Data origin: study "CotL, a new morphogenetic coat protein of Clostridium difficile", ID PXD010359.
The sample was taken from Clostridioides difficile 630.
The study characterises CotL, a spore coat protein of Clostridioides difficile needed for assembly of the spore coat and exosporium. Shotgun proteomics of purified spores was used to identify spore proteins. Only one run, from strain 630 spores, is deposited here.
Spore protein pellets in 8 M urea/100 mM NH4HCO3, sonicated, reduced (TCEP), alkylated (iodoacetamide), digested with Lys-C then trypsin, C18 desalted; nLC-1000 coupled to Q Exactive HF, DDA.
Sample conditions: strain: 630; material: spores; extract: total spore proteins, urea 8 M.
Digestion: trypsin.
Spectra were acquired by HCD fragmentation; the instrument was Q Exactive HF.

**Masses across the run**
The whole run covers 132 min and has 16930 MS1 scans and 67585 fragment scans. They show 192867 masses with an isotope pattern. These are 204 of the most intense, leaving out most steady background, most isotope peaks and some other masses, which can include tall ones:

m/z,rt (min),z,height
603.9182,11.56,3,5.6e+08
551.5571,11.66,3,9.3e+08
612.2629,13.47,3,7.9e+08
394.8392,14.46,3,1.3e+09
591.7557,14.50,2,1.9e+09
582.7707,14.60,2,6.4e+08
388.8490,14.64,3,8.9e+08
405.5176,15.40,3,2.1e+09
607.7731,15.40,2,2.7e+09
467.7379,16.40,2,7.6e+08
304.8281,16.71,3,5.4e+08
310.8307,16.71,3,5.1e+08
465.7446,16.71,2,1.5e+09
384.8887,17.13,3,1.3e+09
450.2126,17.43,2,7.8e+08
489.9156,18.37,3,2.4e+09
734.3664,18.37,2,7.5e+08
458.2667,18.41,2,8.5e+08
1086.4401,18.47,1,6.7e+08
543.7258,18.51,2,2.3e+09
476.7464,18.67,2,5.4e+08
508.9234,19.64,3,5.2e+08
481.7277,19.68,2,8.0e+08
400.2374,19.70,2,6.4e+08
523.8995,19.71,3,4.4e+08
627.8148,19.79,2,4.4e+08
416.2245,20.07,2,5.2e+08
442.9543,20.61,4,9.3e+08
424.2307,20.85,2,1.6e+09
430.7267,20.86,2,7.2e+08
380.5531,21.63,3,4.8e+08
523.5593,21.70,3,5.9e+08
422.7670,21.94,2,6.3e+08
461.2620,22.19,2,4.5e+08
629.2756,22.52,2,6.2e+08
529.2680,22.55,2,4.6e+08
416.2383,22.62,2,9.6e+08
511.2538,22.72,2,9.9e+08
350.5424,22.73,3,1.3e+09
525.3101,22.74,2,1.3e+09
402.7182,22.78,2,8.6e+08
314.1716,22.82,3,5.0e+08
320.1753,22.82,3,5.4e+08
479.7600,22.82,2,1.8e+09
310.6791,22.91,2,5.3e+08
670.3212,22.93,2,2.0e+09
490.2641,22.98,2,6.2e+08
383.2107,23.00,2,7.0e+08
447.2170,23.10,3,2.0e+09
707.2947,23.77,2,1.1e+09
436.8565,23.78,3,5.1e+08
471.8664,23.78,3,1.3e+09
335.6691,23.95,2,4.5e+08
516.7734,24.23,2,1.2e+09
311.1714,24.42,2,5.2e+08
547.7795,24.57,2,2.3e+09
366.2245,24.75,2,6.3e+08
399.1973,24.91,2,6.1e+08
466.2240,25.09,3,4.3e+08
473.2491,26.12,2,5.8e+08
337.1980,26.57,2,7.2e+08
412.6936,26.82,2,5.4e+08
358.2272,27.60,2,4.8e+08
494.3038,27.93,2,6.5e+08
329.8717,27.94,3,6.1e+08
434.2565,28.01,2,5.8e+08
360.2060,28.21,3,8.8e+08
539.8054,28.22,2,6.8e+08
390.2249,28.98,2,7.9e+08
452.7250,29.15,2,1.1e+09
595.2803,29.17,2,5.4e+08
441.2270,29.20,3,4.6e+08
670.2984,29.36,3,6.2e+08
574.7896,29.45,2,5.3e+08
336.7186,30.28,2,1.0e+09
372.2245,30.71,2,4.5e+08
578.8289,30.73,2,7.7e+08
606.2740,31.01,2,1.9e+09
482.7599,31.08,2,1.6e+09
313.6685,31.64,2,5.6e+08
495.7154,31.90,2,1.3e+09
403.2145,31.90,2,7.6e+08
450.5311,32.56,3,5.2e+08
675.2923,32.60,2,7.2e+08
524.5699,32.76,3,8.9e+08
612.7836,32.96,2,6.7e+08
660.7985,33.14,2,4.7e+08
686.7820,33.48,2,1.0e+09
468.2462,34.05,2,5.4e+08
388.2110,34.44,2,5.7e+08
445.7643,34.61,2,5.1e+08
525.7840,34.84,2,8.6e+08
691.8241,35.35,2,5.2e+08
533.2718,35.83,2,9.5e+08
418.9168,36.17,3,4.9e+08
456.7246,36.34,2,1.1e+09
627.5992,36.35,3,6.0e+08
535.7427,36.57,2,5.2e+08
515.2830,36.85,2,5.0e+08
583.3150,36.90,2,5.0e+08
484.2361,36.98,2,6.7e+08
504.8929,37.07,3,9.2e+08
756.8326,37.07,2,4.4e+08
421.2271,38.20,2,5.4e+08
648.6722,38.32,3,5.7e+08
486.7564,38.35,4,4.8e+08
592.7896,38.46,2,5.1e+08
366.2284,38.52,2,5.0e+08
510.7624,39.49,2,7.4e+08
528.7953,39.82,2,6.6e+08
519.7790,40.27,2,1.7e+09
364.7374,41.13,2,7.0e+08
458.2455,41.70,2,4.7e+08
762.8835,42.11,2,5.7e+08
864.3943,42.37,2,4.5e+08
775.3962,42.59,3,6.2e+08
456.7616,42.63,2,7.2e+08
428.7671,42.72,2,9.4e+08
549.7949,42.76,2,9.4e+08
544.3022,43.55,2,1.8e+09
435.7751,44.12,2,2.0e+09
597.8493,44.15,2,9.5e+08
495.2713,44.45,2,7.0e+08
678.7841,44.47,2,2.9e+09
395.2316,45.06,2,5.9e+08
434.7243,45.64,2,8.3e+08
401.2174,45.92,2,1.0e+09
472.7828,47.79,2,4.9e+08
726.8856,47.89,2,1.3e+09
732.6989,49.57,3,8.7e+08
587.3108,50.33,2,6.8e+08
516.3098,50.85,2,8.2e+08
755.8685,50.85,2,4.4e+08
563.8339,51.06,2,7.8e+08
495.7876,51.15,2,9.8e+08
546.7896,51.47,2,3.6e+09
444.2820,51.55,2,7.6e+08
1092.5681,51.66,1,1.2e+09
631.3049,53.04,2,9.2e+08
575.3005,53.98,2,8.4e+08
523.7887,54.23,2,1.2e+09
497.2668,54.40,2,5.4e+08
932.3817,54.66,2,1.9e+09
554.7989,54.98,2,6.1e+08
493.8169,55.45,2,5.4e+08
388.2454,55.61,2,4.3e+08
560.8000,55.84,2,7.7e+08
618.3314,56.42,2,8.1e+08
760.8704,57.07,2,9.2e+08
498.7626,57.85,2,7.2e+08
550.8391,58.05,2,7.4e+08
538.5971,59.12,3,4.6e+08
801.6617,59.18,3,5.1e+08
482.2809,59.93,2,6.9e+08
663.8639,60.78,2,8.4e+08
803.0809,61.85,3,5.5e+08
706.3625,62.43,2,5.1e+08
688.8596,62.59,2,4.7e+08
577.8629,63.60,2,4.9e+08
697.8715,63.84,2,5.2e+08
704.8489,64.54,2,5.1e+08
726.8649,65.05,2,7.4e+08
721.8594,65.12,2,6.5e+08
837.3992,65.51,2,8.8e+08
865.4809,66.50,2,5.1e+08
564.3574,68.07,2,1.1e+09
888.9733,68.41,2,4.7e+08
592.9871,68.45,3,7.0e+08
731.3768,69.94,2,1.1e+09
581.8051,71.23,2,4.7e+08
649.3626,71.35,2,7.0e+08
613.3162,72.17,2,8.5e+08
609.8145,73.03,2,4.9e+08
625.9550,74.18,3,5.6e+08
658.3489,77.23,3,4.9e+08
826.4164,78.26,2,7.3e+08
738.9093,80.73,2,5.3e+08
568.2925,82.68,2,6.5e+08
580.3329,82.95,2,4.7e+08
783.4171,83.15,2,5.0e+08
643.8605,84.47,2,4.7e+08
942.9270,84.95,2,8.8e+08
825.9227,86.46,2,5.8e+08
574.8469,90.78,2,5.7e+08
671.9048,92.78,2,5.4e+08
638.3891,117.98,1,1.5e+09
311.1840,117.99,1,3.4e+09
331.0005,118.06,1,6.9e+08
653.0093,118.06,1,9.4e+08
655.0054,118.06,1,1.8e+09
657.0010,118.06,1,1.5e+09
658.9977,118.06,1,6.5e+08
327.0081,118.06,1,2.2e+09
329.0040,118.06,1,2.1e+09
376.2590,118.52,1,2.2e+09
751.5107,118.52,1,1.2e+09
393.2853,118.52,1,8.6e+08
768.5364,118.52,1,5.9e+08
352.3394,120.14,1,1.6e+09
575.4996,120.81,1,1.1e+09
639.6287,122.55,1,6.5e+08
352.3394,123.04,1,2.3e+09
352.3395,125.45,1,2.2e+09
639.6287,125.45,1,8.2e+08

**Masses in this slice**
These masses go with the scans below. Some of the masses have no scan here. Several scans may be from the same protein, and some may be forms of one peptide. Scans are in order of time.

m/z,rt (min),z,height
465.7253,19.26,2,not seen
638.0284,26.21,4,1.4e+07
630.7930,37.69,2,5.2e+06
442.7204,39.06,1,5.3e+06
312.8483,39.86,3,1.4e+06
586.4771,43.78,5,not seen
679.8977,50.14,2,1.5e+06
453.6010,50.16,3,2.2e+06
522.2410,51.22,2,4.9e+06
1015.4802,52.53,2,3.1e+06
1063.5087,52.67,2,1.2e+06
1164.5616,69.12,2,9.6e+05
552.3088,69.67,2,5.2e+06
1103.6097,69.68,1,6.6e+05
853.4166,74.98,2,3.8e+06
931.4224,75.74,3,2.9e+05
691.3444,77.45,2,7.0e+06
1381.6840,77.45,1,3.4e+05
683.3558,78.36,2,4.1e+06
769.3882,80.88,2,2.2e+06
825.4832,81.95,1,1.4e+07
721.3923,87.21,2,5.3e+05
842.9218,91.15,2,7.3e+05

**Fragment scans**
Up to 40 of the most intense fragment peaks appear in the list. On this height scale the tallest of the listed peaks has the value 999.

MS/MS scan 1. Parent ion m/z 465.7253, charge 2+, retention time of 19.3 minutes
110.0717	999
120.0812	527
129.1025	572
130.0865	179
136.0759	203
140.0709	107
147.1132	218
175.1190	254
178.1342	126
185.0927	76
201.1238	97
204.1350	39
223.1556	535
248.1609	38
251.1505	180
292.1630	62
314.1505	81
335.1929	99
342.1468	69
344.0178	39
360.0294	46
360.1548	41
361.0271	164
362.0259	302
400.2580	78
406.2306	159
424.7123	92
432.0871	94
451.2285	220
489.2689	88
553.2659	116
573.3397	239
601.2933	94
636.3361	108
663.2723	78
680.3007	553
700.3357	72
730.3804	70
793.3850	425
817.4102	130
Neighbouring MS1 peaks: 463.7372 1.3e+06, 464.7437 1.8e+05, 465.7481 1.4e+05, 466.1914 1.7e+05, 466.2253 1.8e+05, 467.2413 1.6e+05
Peaks accounted for:
- H immonium, 110.07
- F immonium, 120.08
- y1, 175.12
- a2, 223.16
- b2, 251.15
- b5^2, 314.15
- y3, 451.23
- y5-NH3, 663.27
- y5, 680.30
- y6, 793.39
Suggested sequence: HINDFER (0.99)

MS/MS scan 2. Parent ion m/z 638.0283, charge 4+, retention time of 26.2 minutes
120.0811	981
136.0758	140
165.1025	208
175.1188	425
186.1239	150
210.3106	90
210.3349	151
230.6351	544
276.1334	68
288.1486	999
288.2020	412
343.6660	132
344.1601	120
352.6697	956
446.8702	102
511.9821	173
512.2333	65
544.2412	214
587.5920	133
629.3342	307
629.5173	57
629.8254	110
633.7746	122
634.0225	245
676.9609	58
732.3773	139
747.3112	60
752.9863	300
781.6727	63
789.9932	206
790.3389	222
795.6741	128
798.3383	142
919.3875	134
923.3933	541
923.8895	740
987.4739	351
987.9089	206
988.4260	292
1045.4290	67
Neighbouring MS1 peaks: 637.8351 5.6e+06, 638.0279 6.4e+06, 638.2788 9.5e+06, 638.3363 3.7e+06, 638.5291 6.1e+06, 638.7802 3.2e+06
Peaks accounted for: none
Suggested sequence: no reliable match

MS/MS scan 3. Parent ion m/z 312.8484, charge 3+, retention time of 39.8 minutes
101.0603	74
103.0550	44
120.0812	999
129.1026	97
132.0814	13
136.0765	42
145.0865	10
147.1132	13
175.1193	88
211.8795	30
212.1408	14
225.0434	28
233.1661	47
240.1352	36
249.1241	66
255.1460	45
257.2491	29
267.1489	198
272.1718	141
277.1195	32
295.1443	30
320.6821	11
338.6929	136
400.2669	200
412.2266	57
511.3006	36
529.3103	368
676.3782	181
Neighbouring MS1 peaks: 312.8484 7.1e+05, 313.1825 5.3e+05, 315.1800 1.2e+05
Peaks accounted for:
- F immonium, 120.08
- y1, 175.12
- a2, 233.17
- internal FE-CO, 249.12
- y2-NH3, 255.15
- internal FF-CO, 267.15
- y2, 272.17
- internal FE, 277.12
- internal FF, 295.14
- y5^2, 338.69
- y3, 400.27
- y6^2, 412.23
- y4-H2O, 511.30
- y4, 529.31
- y5, 676.38
Suggested sequence: LFFEKPR (0.99)

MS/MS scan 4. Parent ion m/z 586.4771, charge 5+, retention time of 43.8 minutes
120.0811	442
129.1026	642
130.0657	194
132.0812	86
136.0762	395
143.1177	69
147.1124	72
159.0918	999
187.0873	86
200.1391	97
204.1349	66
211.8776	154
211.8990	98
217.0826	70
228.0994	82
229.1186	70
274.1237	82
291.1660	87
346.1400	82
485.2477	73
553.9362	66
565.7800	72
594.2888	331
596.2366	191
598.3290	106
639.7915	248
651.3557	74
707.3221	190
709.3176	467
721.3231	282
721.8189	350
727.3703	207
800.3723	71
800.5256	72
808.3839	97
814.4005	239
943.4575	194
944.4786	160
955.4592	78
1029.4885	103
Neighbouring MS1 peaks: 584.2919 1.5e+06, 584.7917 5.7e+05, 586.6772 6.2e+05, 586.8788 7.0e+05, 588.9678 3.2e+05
Peaks accounted for:
- y1-H2O, 129.10
- Y immonium, 136.08
- y1, 147.11
- W immonium, 159.09
- y2, 204.13
- internal SE, 217.08
- y3, 291.17
- y5, 485.25
- y12^2, 565.78
- y13^2, 594.29
- y6, 598.33
- b12^2, 639.79
- b13^2, 721.32
- b13^2 M+1, 721.82
- y7, 727.37
- y8, 814.40
- y10-NH3, 955.46
- y11, 1029.49
Suggested sequence: IKEQDSPHN(+0.98)GGNYWIGTGGTSELGHSGK at M+1 (0.75); or IKEQDSPHNGGN(+0.98)YWIGTGGTSELGHSGK at M+1 (0.10)

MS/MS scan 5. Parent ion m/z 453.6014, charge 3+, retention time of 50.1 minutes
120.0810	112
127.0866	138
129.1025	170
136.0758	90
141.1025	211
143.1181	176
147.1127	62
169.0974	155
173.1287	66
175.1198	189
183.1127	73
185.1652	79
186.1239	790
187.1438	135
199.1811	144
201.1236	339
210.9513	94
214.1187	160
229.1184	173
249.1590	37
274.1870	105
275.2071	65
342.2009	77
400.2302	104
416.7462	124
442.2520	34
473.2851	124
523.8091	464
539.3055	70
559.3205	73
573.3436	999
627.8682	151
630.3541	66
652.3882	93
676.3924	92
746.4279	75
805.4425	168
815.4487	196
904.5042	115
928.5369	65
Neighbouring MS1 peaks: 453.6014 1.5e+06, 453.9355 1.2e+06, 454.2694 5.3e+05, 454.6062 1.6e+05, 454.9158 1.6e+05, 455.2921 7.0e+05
Peaks accounted for:
- Y immonium, 136.08
- internal VT-CO, 173.13
- y1, 175.12
- internal VT-H2O, 183.11
- a2, 186.12
- internal VT, 201.12
- b2, 214.12
- y3, 400.23
- y6^2, 416.75
- y7^2, 473.29
- y8^2, 523.81
- y4-NH3, 539.31
- y9^2, 573.34
- y5-NH3, 652.39
- y6-NH3, 815.45
- y7-NH3, 928.54
Suggested sequence: NVVTIYIRPQR (0.98)

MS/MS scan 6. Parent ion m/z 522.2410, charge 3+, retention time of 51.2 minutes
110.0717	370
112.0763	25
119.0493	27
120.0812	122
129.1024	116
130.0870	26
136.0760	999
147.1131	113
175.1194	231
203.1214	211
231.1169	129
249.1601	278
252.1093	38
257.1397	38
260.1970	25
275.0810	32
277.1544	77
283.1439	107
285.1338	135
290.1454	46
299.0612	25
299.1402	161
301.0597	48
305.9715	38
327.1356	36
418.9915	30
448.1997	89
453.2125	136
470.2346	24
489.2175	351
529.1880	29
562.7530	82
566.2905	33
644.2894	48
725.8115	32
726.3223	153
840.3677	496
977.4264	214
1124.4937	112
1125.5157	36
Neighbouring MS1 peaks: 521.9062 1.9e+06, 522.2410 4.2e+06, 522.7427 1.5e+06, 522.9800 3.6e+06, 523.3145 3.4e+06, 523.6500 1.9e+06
Peaks accounted for:
- H immonium, 110.07
- F immonium, 120.08
- Y immonium, 136.08
- y1, 175.12
- a2, 249.16
- internal HN, 252.11
- internal FH-CO, 257.14
- internal NC(+57.02), 275.08
- b2, 277.15
- internal FH, 285.13
- y2, 290.15
- internal YY-CO, 299.14
- internal YY, 327.14
- internal YFH, 448.20
- y3, 453.21
- y7^2, 489.22
- y8^2, 562.75
- y4, 566.29
- y9^2, 644.29
- y10^2, 725.81
- y5, 726.32
- y6, 840.37
- y7, 977.43
- y8, 1124.49
Suggested sequence: IYYFHNC(+57.02)IYDR at M+1 (0.99)

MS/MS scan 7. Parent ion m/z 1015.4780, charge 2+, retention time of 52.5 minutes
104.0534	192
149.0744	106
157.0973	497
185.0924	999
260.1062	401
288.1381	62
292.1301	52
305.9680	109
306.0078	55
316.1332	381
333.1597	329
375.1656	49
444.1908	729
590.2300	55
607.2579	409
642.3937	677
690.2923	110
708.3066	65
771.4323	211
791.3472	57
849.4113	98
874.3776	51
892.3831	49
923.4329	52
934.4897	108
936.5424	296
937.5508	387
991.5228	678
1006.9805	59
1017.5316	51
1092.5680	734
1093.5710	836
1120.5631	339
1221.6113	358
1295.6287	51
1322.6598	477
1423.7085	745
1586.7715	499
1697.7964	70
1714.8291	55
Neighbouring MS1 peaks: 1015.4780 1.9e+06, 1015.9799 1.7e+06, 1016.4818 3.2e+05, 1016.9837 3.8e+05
Peaks accounted for: none
Suggested sequence: unidentified

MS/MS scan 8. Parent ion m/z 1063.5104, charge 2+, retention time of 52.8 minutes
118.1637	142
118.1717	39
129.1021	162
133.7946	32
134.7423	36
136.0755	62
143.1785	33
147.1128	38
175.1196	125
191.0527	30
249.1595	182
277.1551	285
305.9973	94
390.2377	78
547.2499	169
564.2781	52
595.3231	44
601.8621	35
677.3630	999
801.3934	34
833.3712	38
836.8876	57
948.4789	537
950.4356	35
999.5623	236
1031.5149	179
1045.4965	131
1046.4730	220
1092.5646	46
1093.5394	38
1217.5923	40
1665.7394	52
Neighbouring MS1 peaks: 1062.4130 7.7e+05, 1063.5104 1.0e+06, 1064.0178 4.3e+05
Peaks accounted for: none
Suggested sequence: no reliable match

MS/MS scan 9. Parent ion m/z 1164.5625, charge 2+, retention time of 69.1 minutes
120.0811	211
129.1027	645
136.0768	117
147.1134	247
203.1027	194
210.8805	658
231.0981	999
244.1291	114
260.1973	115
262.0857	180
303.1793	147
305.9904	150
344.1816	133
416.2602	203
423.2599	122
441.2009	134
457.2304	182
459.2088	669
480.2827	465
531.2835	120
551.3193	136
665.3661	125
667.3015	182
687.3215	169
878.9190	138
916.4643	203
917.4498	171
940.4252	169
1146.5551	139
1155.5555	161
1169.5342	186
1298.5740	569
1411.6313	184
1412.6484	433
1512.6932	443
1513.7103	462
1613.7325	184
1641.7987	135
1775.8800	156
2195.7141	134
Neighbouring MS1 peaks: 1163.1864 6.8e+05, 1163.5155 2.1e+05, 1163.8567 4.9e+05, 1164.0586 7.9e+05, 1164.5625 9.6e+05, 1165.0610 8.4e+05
Peaks accounted for:
- y1-H2O, 129.10
- Y immonium, 136.08
- y1, 147.11
- a2, 203.10
- b2, 231.10
- internal DK, 244.13
- y2, 260.20
- internal TC(+57.02), 262.09
- b3, 344.18
- y3, 423.26
- b4-H2O, 441.20
- internal LDLD, 457.23
- b4, 459.21
- y4, 480.28
- y5, 551.32
- y6, 665.37
- b6, 687.32
- b8, 916.46
- prec-NH3^2, 1155.56
- y10, 1169.53
- y11, 1298.57
- y13, 1512.69
Suggested sequence: TELDLDKTIEETC(+57.02)NNAGYLK at M+1 (0.95)

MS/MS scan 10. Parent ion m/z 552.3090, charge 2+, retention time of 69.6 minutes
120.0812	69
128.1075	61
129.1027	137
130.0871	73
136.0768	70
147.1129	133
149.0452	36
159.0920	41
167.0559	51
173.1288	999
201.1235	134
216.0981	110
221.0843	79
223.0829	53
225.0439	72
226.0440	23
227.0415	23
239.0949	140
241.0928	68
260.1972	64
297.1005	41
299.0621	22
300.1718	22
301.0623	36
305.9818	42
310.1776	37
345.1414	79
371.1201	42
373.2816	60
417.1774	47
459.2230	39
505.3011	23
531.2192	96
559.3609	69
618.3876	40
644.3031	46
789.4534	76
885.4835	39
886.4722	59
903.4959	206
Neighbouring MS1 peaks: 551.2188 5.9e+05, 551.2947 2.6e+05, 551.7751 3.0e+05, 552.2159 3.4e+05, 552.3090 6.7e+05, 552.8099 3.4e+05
Peaks accounted for:
- y1-H2O, 129.10
- y1-NH3, 130.09
- y1, 147.11
- W immonium, 159.09
- a2, 173.13
- b2, 201.12
- internal NT, 216.10
- y2, 260.20
- internal WI, 300.17
- internal NTE, 345.14
- y3, 373.28
- internal TEW, 417.18
- internal NTEW, 531.22
- y4, 559.36
- y6, 789.45
- y7-H2O, 885.48
- y7-NH3, 886.47
- y7, 903.50
Suggested sequence: SINTEWILK (0.99)

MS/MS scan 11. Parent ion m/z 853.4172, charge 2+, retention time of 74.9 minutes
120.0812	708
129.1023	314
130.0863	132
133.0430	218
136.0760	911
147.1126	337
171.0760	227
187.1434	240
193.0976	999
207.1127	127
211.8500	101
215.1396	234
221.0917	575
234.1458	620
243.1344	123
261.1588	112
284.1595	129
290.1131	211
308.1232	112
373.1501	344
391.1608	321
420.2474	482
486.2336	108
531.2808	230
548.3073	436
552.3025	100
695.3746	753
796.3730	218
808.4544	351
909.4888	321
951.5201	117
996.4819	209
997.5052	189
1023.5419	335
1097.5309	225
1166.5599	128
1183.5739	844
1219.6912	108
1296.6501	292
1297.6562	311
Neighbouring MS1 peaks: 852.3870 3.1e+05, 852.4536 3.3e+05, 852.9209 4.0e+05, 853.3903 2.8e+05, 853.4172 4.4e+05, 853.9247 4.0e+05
Peaks accounted for:
- F immonium, 120.08
- y1-H2O, 129.10
- y1-NH3, 130.09
- C(cam) immonium, 133.04
- Y immonium, 136.08
- y1, 147.11
- internal TL-CO, 187.14
- a2, 193.10
- internal TL, 215.14
- b2, 221.09
- y2, 234.15
- internal LF, 261.16
- b3-H2O, 290.11
- b3, 308.12
- b4-H2O, 391.16
- y4, 420.25
- y5-NH3, 531.28
- y5, 548.31
- y6, 695.37
- y7, 808.45
- y8, 909.49
- y9, 1023.54
- y10-NH3, 1166.56
- y10, 1183.57
- y11, 1296.65
- y11 M+1, 1297.66
Suggested sequence: GYSTLC(+57.02)NTLFQSVSK at M+1 (0.99)

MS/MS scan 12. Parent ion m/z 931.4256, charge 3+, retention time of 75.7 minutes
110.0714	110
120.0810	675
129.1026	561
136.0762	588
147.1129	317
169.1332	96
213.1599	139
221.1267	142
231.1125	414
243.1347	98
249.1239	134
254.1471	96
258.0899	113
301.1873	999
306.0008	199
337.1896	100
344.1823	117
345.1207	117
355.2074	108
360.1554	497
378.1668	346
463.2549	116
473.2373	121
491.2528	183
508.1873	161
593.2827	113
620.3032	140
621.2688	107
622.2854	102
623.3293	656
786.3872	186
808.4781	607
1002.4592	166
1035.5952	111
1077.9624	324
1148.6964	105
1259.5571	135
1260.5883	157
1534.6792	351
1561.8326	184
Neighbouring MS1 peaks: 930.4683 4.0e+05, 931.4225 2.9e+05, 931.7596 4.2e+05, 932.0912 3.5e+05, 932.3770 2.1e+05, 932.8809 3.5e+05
Peaks accounted for:
- H immonium, 110.07
- F immonium, 120.08
- y1-H2O, 129.10
- Y immonium, 136.08
- y1, 147.11
- a2, 221.13
- b2-H2O, 231.11
- internal EL, 243.13
- b2, 249.12
- internal PC(+57.02), 258.09
- internal TEL, 344.18
- internal PC(+57.02)S, 345.12
- y3, 355.21
- b3-H2O, 360.16
- b3, 378.17
- a4, 463.25
- b4-H2O, 473.24
- b4, 491.25
- internal PC(+57.02)SY, 508.19
- b5-H2O, 620.30
- y12-H2O^2, 621.27
- y6, 623.33
- y7, 786.39
- y9, 1002.46
- y20^2, 1077.96
- y12, 1259.56
- y15, 1534.68
Suggested sequence: FTELFPC(+57.02)SYISSTGAETDYPGNHAK (0.90)

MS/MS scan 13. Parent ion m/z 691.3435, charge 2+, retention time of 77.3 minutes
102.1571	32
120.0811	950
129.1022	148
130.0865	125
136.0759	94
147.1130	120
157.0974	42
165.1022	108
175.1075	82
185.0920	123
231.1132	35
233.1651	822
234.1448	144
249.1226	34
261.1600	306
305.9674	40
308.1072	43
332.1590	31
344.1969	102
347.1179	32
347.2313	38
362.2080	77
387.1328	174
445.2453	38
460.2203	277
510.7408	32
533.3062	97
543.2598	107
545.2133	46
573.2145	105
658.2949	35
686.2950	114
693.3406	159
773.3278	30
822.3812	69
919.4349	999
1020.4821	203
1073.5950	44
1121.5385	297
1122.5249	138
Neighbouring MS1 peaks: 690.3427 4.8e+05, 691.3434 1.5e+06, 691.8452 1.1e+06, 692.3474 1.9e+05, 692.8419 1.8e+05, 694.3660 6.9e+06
Peaks accounted for:
- F immonium, 120.08
- y1-H2O, 129.10
- y1-NH3, 130.09
- y1, 147.11
- internal FT-H2O, 231.11
- a2, 233.17
- y2, 234.14
- internal FT, 249.12
- b2, 261.16
- b3-H2O, 344.20
- internal C(+57.02)W, 347.12
- y3, 347.23
- b3, 362.21
- internal PEC(+57.02), 387.13
- b4-H2O, 445.25
- y7^2, 460.22
- y8^2, 510.74
- y4, 533.31
- internal PEC(+57.02)W, 573.21
- internal PEC(+57.02)WL, 686.30
- y5, 693.34
- internal PEC(+57.02)WLS, 773.33
- y6, 822.38
- y7, 919.43
- y8, 1020.48
- y9, 1121.54
Suggested sequence: LFTTPEC(+57.02)WLSK (0.99)

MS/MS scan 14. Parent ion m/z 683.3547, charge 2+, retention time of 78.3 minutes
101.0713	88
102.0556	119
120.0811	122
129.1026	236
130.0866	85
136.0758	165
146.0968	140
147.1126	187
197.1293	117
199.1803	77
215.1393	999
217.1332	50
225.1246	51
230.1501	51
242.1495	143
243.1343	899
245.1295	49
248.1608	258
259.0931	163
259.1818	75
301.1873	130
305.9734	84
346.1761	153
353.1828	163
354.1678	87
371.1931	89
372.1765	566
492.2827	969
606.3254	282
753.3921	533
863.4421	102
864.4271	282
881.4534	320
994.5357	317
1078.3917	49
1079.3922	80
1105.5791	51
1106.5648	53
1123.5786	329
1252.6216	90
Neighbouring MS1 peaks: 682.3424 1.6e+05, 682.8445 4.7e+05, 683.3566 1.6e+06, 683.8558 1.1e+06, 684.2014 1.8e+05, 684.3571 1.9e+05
Peaks accounted for:
- Q immonium, 101.07
- E immonium, 102.06
- F immonium, 120.08
- y1-H2O, 129.10
- y1-NH3, 130.09
- y1, 147.11
- a2, 215.14
- internal PF-CO, 217.13
- b2-H2O, 225.12
- y2-H2O, 230.15
- internal LQ, 242.15
- b2, 243.13
- internal PF, 245.13
- y2, 248.16
- internal EE, 259.09
- internal PFT, 346.18
- internal ELQ-H2O, 353.18
- b3-H2O, 354.17
- internal ELQ, 371.19
- b3, 372.18
- y4, 492.28
- y5, 606.33
- y6, 753.39
- y7-H2O, 863.44
- y7-NH3, 864.43
- y7, 881.45
- y8, 994.54
- y9, 1123.58
- y10, 1252.62
Suggested sequence: IEELQFNPFTK (0.99)

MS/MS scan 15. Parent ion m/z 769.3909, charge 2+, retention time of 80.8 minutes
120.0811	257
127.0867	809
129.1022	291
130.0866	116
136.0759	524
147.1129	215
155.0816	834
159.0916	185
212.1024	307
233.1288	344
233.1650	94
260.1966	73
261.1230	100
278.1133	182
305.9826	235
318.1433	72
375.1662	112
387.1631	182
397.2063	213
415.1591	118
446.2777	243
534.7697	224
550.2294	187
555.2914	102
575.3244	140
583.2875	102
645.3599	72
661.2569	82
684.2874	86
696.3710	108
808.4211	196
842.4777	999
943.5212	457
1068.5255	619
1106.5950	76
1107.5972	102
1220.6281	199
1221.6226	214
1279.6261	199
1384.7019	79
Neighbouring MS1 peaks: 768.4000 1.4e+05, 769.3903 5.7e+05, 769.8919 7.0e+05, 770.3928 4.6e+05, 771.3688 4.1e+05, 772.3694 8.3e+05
Peaks accounted for:
- a2, 127.09
- y1-H2O, 129.10
- y1-NH3, 130.09
- Y immonium, 136.08
- y1, 147.11
- b2, 155.08
- W immonium, 159.09
- internal PY-CO, 233.13
- y2, 260.20
- internal PY, 261.12
- internal YN, 278.11
- b3, 318.14
- internal PYN, 375.17
- internal PGIE, 397.21
- b4-NH3, 415.16
- y3, 446.28
- y4, 575.32
- internal PGIEW, 583.29
- internal PGIEWL, 696.37
- y7, 842.48
- y8, 943.52
- y9, 1106.60
- y9 M+1, 1107.60
- y10, 1220.63
- y10 M+1, 1221.62
Suggested sequence: GPYNYTPGIEWLK (0.99)

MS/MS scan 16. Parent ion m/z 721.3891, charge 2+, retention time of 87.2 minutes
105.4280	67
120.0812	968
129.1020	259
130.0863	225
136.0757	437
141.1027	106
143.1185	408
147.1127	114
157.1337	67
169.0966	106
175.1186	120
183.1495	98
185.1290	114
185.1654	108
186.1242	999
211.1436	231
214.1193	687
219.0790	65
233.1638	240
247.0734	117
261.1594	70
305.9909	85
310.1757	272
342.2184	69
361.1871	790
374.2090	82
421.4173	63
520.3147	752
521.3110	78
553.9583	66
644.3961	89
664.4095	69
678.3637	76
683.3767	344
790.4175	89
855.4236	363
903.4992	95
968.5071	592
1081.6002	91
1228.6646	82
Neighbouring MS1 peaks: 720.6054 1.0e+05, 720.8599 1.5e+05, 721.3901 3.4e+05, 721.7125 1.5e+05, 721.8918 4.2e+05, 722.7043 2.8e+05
Peaks accounted for:
- F immonium, 120.08
- y1-H2O, 129.10
- y1-NH3, 130.09
- Y immonium, 136.08
- y1, 147.11
- internal PI-CO, 183.15
- a2, 186.12
- internal PI, 211.14
- b2, 214.12
- internal FI-CO, 233.16
- internal FI, 261.16
- y2, 310.18
- b3, 361.19
- internal YPI, 374.21
- y4, 520.31
- y5, 683.38
- y7, 855.42
- y8, 968.51
- y9, 1081.60
- y10, 1228.66
Suggested sequence: NVFIIGDYPIYK (0.99)

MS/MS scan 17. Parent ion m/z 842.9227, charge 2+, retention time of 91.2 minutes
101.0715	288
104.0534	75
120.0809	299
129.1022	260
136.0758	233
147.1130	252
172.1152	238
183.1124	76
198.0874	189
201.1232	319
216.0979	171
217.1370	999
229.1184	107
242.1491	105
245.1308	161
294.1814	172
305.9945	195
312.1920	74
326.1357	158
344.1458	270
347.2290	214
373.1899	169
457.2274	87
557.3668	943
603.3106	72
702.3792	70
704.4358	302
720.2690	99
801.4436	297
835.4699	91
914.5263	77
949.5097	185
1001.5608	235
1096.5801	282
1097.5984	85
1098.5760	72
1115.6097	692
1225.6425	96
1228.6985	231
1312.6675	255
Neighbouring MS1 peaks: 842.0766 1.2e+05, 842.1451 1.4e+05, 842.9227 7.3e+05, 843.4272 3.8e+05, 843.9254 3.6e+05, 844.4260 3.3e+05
Peaks accounted for:
- Q immonium, 101.07
- M immonium, 104.05
- F immonium, 120.08
- y1-H2O, 129.10
- y1, 147.11
- internal TV-H2O, 183.11
- internal QS-H2O, 198.09
- internal TV, 201.12
- internal QS, 216.10
- a2, 217.14
- internal IQ, 242.15
- b2, 245.13
- internal PLT-H2O, 294.18
- internal PLT, 312.19
- y3, 347.23
- b3, 373.19
- y5, 557.37
- y6, 704.44
- y7, 835.47
- y8, 949.51
- y9, 1096.58
- y10, 1225.64
- y11, 1312.67
Suggested sequence: MIQSEFNMFPLTVK (0.99)

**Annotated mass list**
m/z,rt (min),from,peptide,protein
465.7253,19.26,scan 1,HINDFER,Uncharacterized protein (Q184Y4)
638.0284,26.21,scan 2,not assigned,-
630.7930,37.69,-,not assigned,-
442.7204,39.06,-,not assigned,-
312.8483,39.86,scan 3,LFFEKPR,VWA containing CoxE family protein (Q185C4)
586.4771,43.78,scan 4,IKEQDSPHN(+0.98)GGNYWIGTGGTSELGHSGK at M+1 (uncertain),VWA containing CoxE family protein (Q185C4)
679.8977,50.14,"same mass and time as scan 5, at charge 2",NVVTIYIRPQR,Flavin reductase like domain-containing protein (Q181Y2)
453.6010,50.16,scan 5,NVVTIYIRPQR,Flavin reductase like domain-containing protein (Q181Y2)
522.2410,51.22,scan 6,IYYFHNC(+57.02)IYDR at M+1,VWA containing CoxE family protein (Q185C4)
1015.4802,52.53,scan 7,not assigned,-
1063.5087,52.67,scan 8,not assigned,-
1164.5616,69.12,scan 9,TELDLDKTIEETC(+57.02)NNAGYLK at M+1,VWA containing CoxE family protein (Q185C4)
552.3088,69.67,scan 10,SINTEWILK,VWA containing CoxE family protein (Q185C4)
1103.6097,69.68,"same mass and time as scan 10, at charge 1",SINTEWILK,VWA containing CoxE family protein (Q185C4)
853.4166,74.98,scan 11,GYSTLC(+57.02)NTLFQSVSK at M+1,VWA containing CoxE family protein (Q185C4)
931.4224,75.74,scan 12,FTELFPC(+57.02)SYISSTGAETDYPGNHAK,Uncharacterized protein (Q184Y4)
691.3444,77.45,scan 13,LFTTPEC(+57.02)WLSK,VWA containing CoxE family protein (Q185C4)
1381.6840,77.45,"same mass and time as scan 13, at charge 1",LFTTPEC(+57.02)WLSK,VWA containing CoxE family protein (Q185C4)
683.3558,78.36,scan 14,IEELQFNPFTK,Flavin reductase like domain-containing protein (Q181Y2)
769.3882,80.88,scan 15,GPYNYTPGIEWLK,VWA containing CoxE family protein (Q185C4)
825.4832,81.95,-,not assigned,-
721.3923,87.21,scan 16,NVFIIGDYPIYK,Uncharacterized protein (Q184Y4)
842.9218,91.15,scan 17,MIQSEFNMFPLTVK,VWA containing CoxE family protein (Q185C4)

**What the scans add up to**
- Scans 1, 12 and 16: 3 peptides of Uncharacterized protein (CD630_31480, Q184Y4). These scans cover residues 203-227 and 253-271 of its 872 residues.
- Scans 3, 4, 6, 9, 10, 11, 13, 15 and 17: 9 peptides of VWA containing CoxE family protein (CD630_22480, Q185C4). These scans cover residues 115-142, 201-227, 245-259, 268-298, 328-340 and 372-385 of its 398 residues.
- Scans 5 and 14: 2 peptides of Flavin reductase like domain-containing protein (CD630_23960, Q181Y2). These scans cover residues 8-18 and 51-61 of its 168 residues.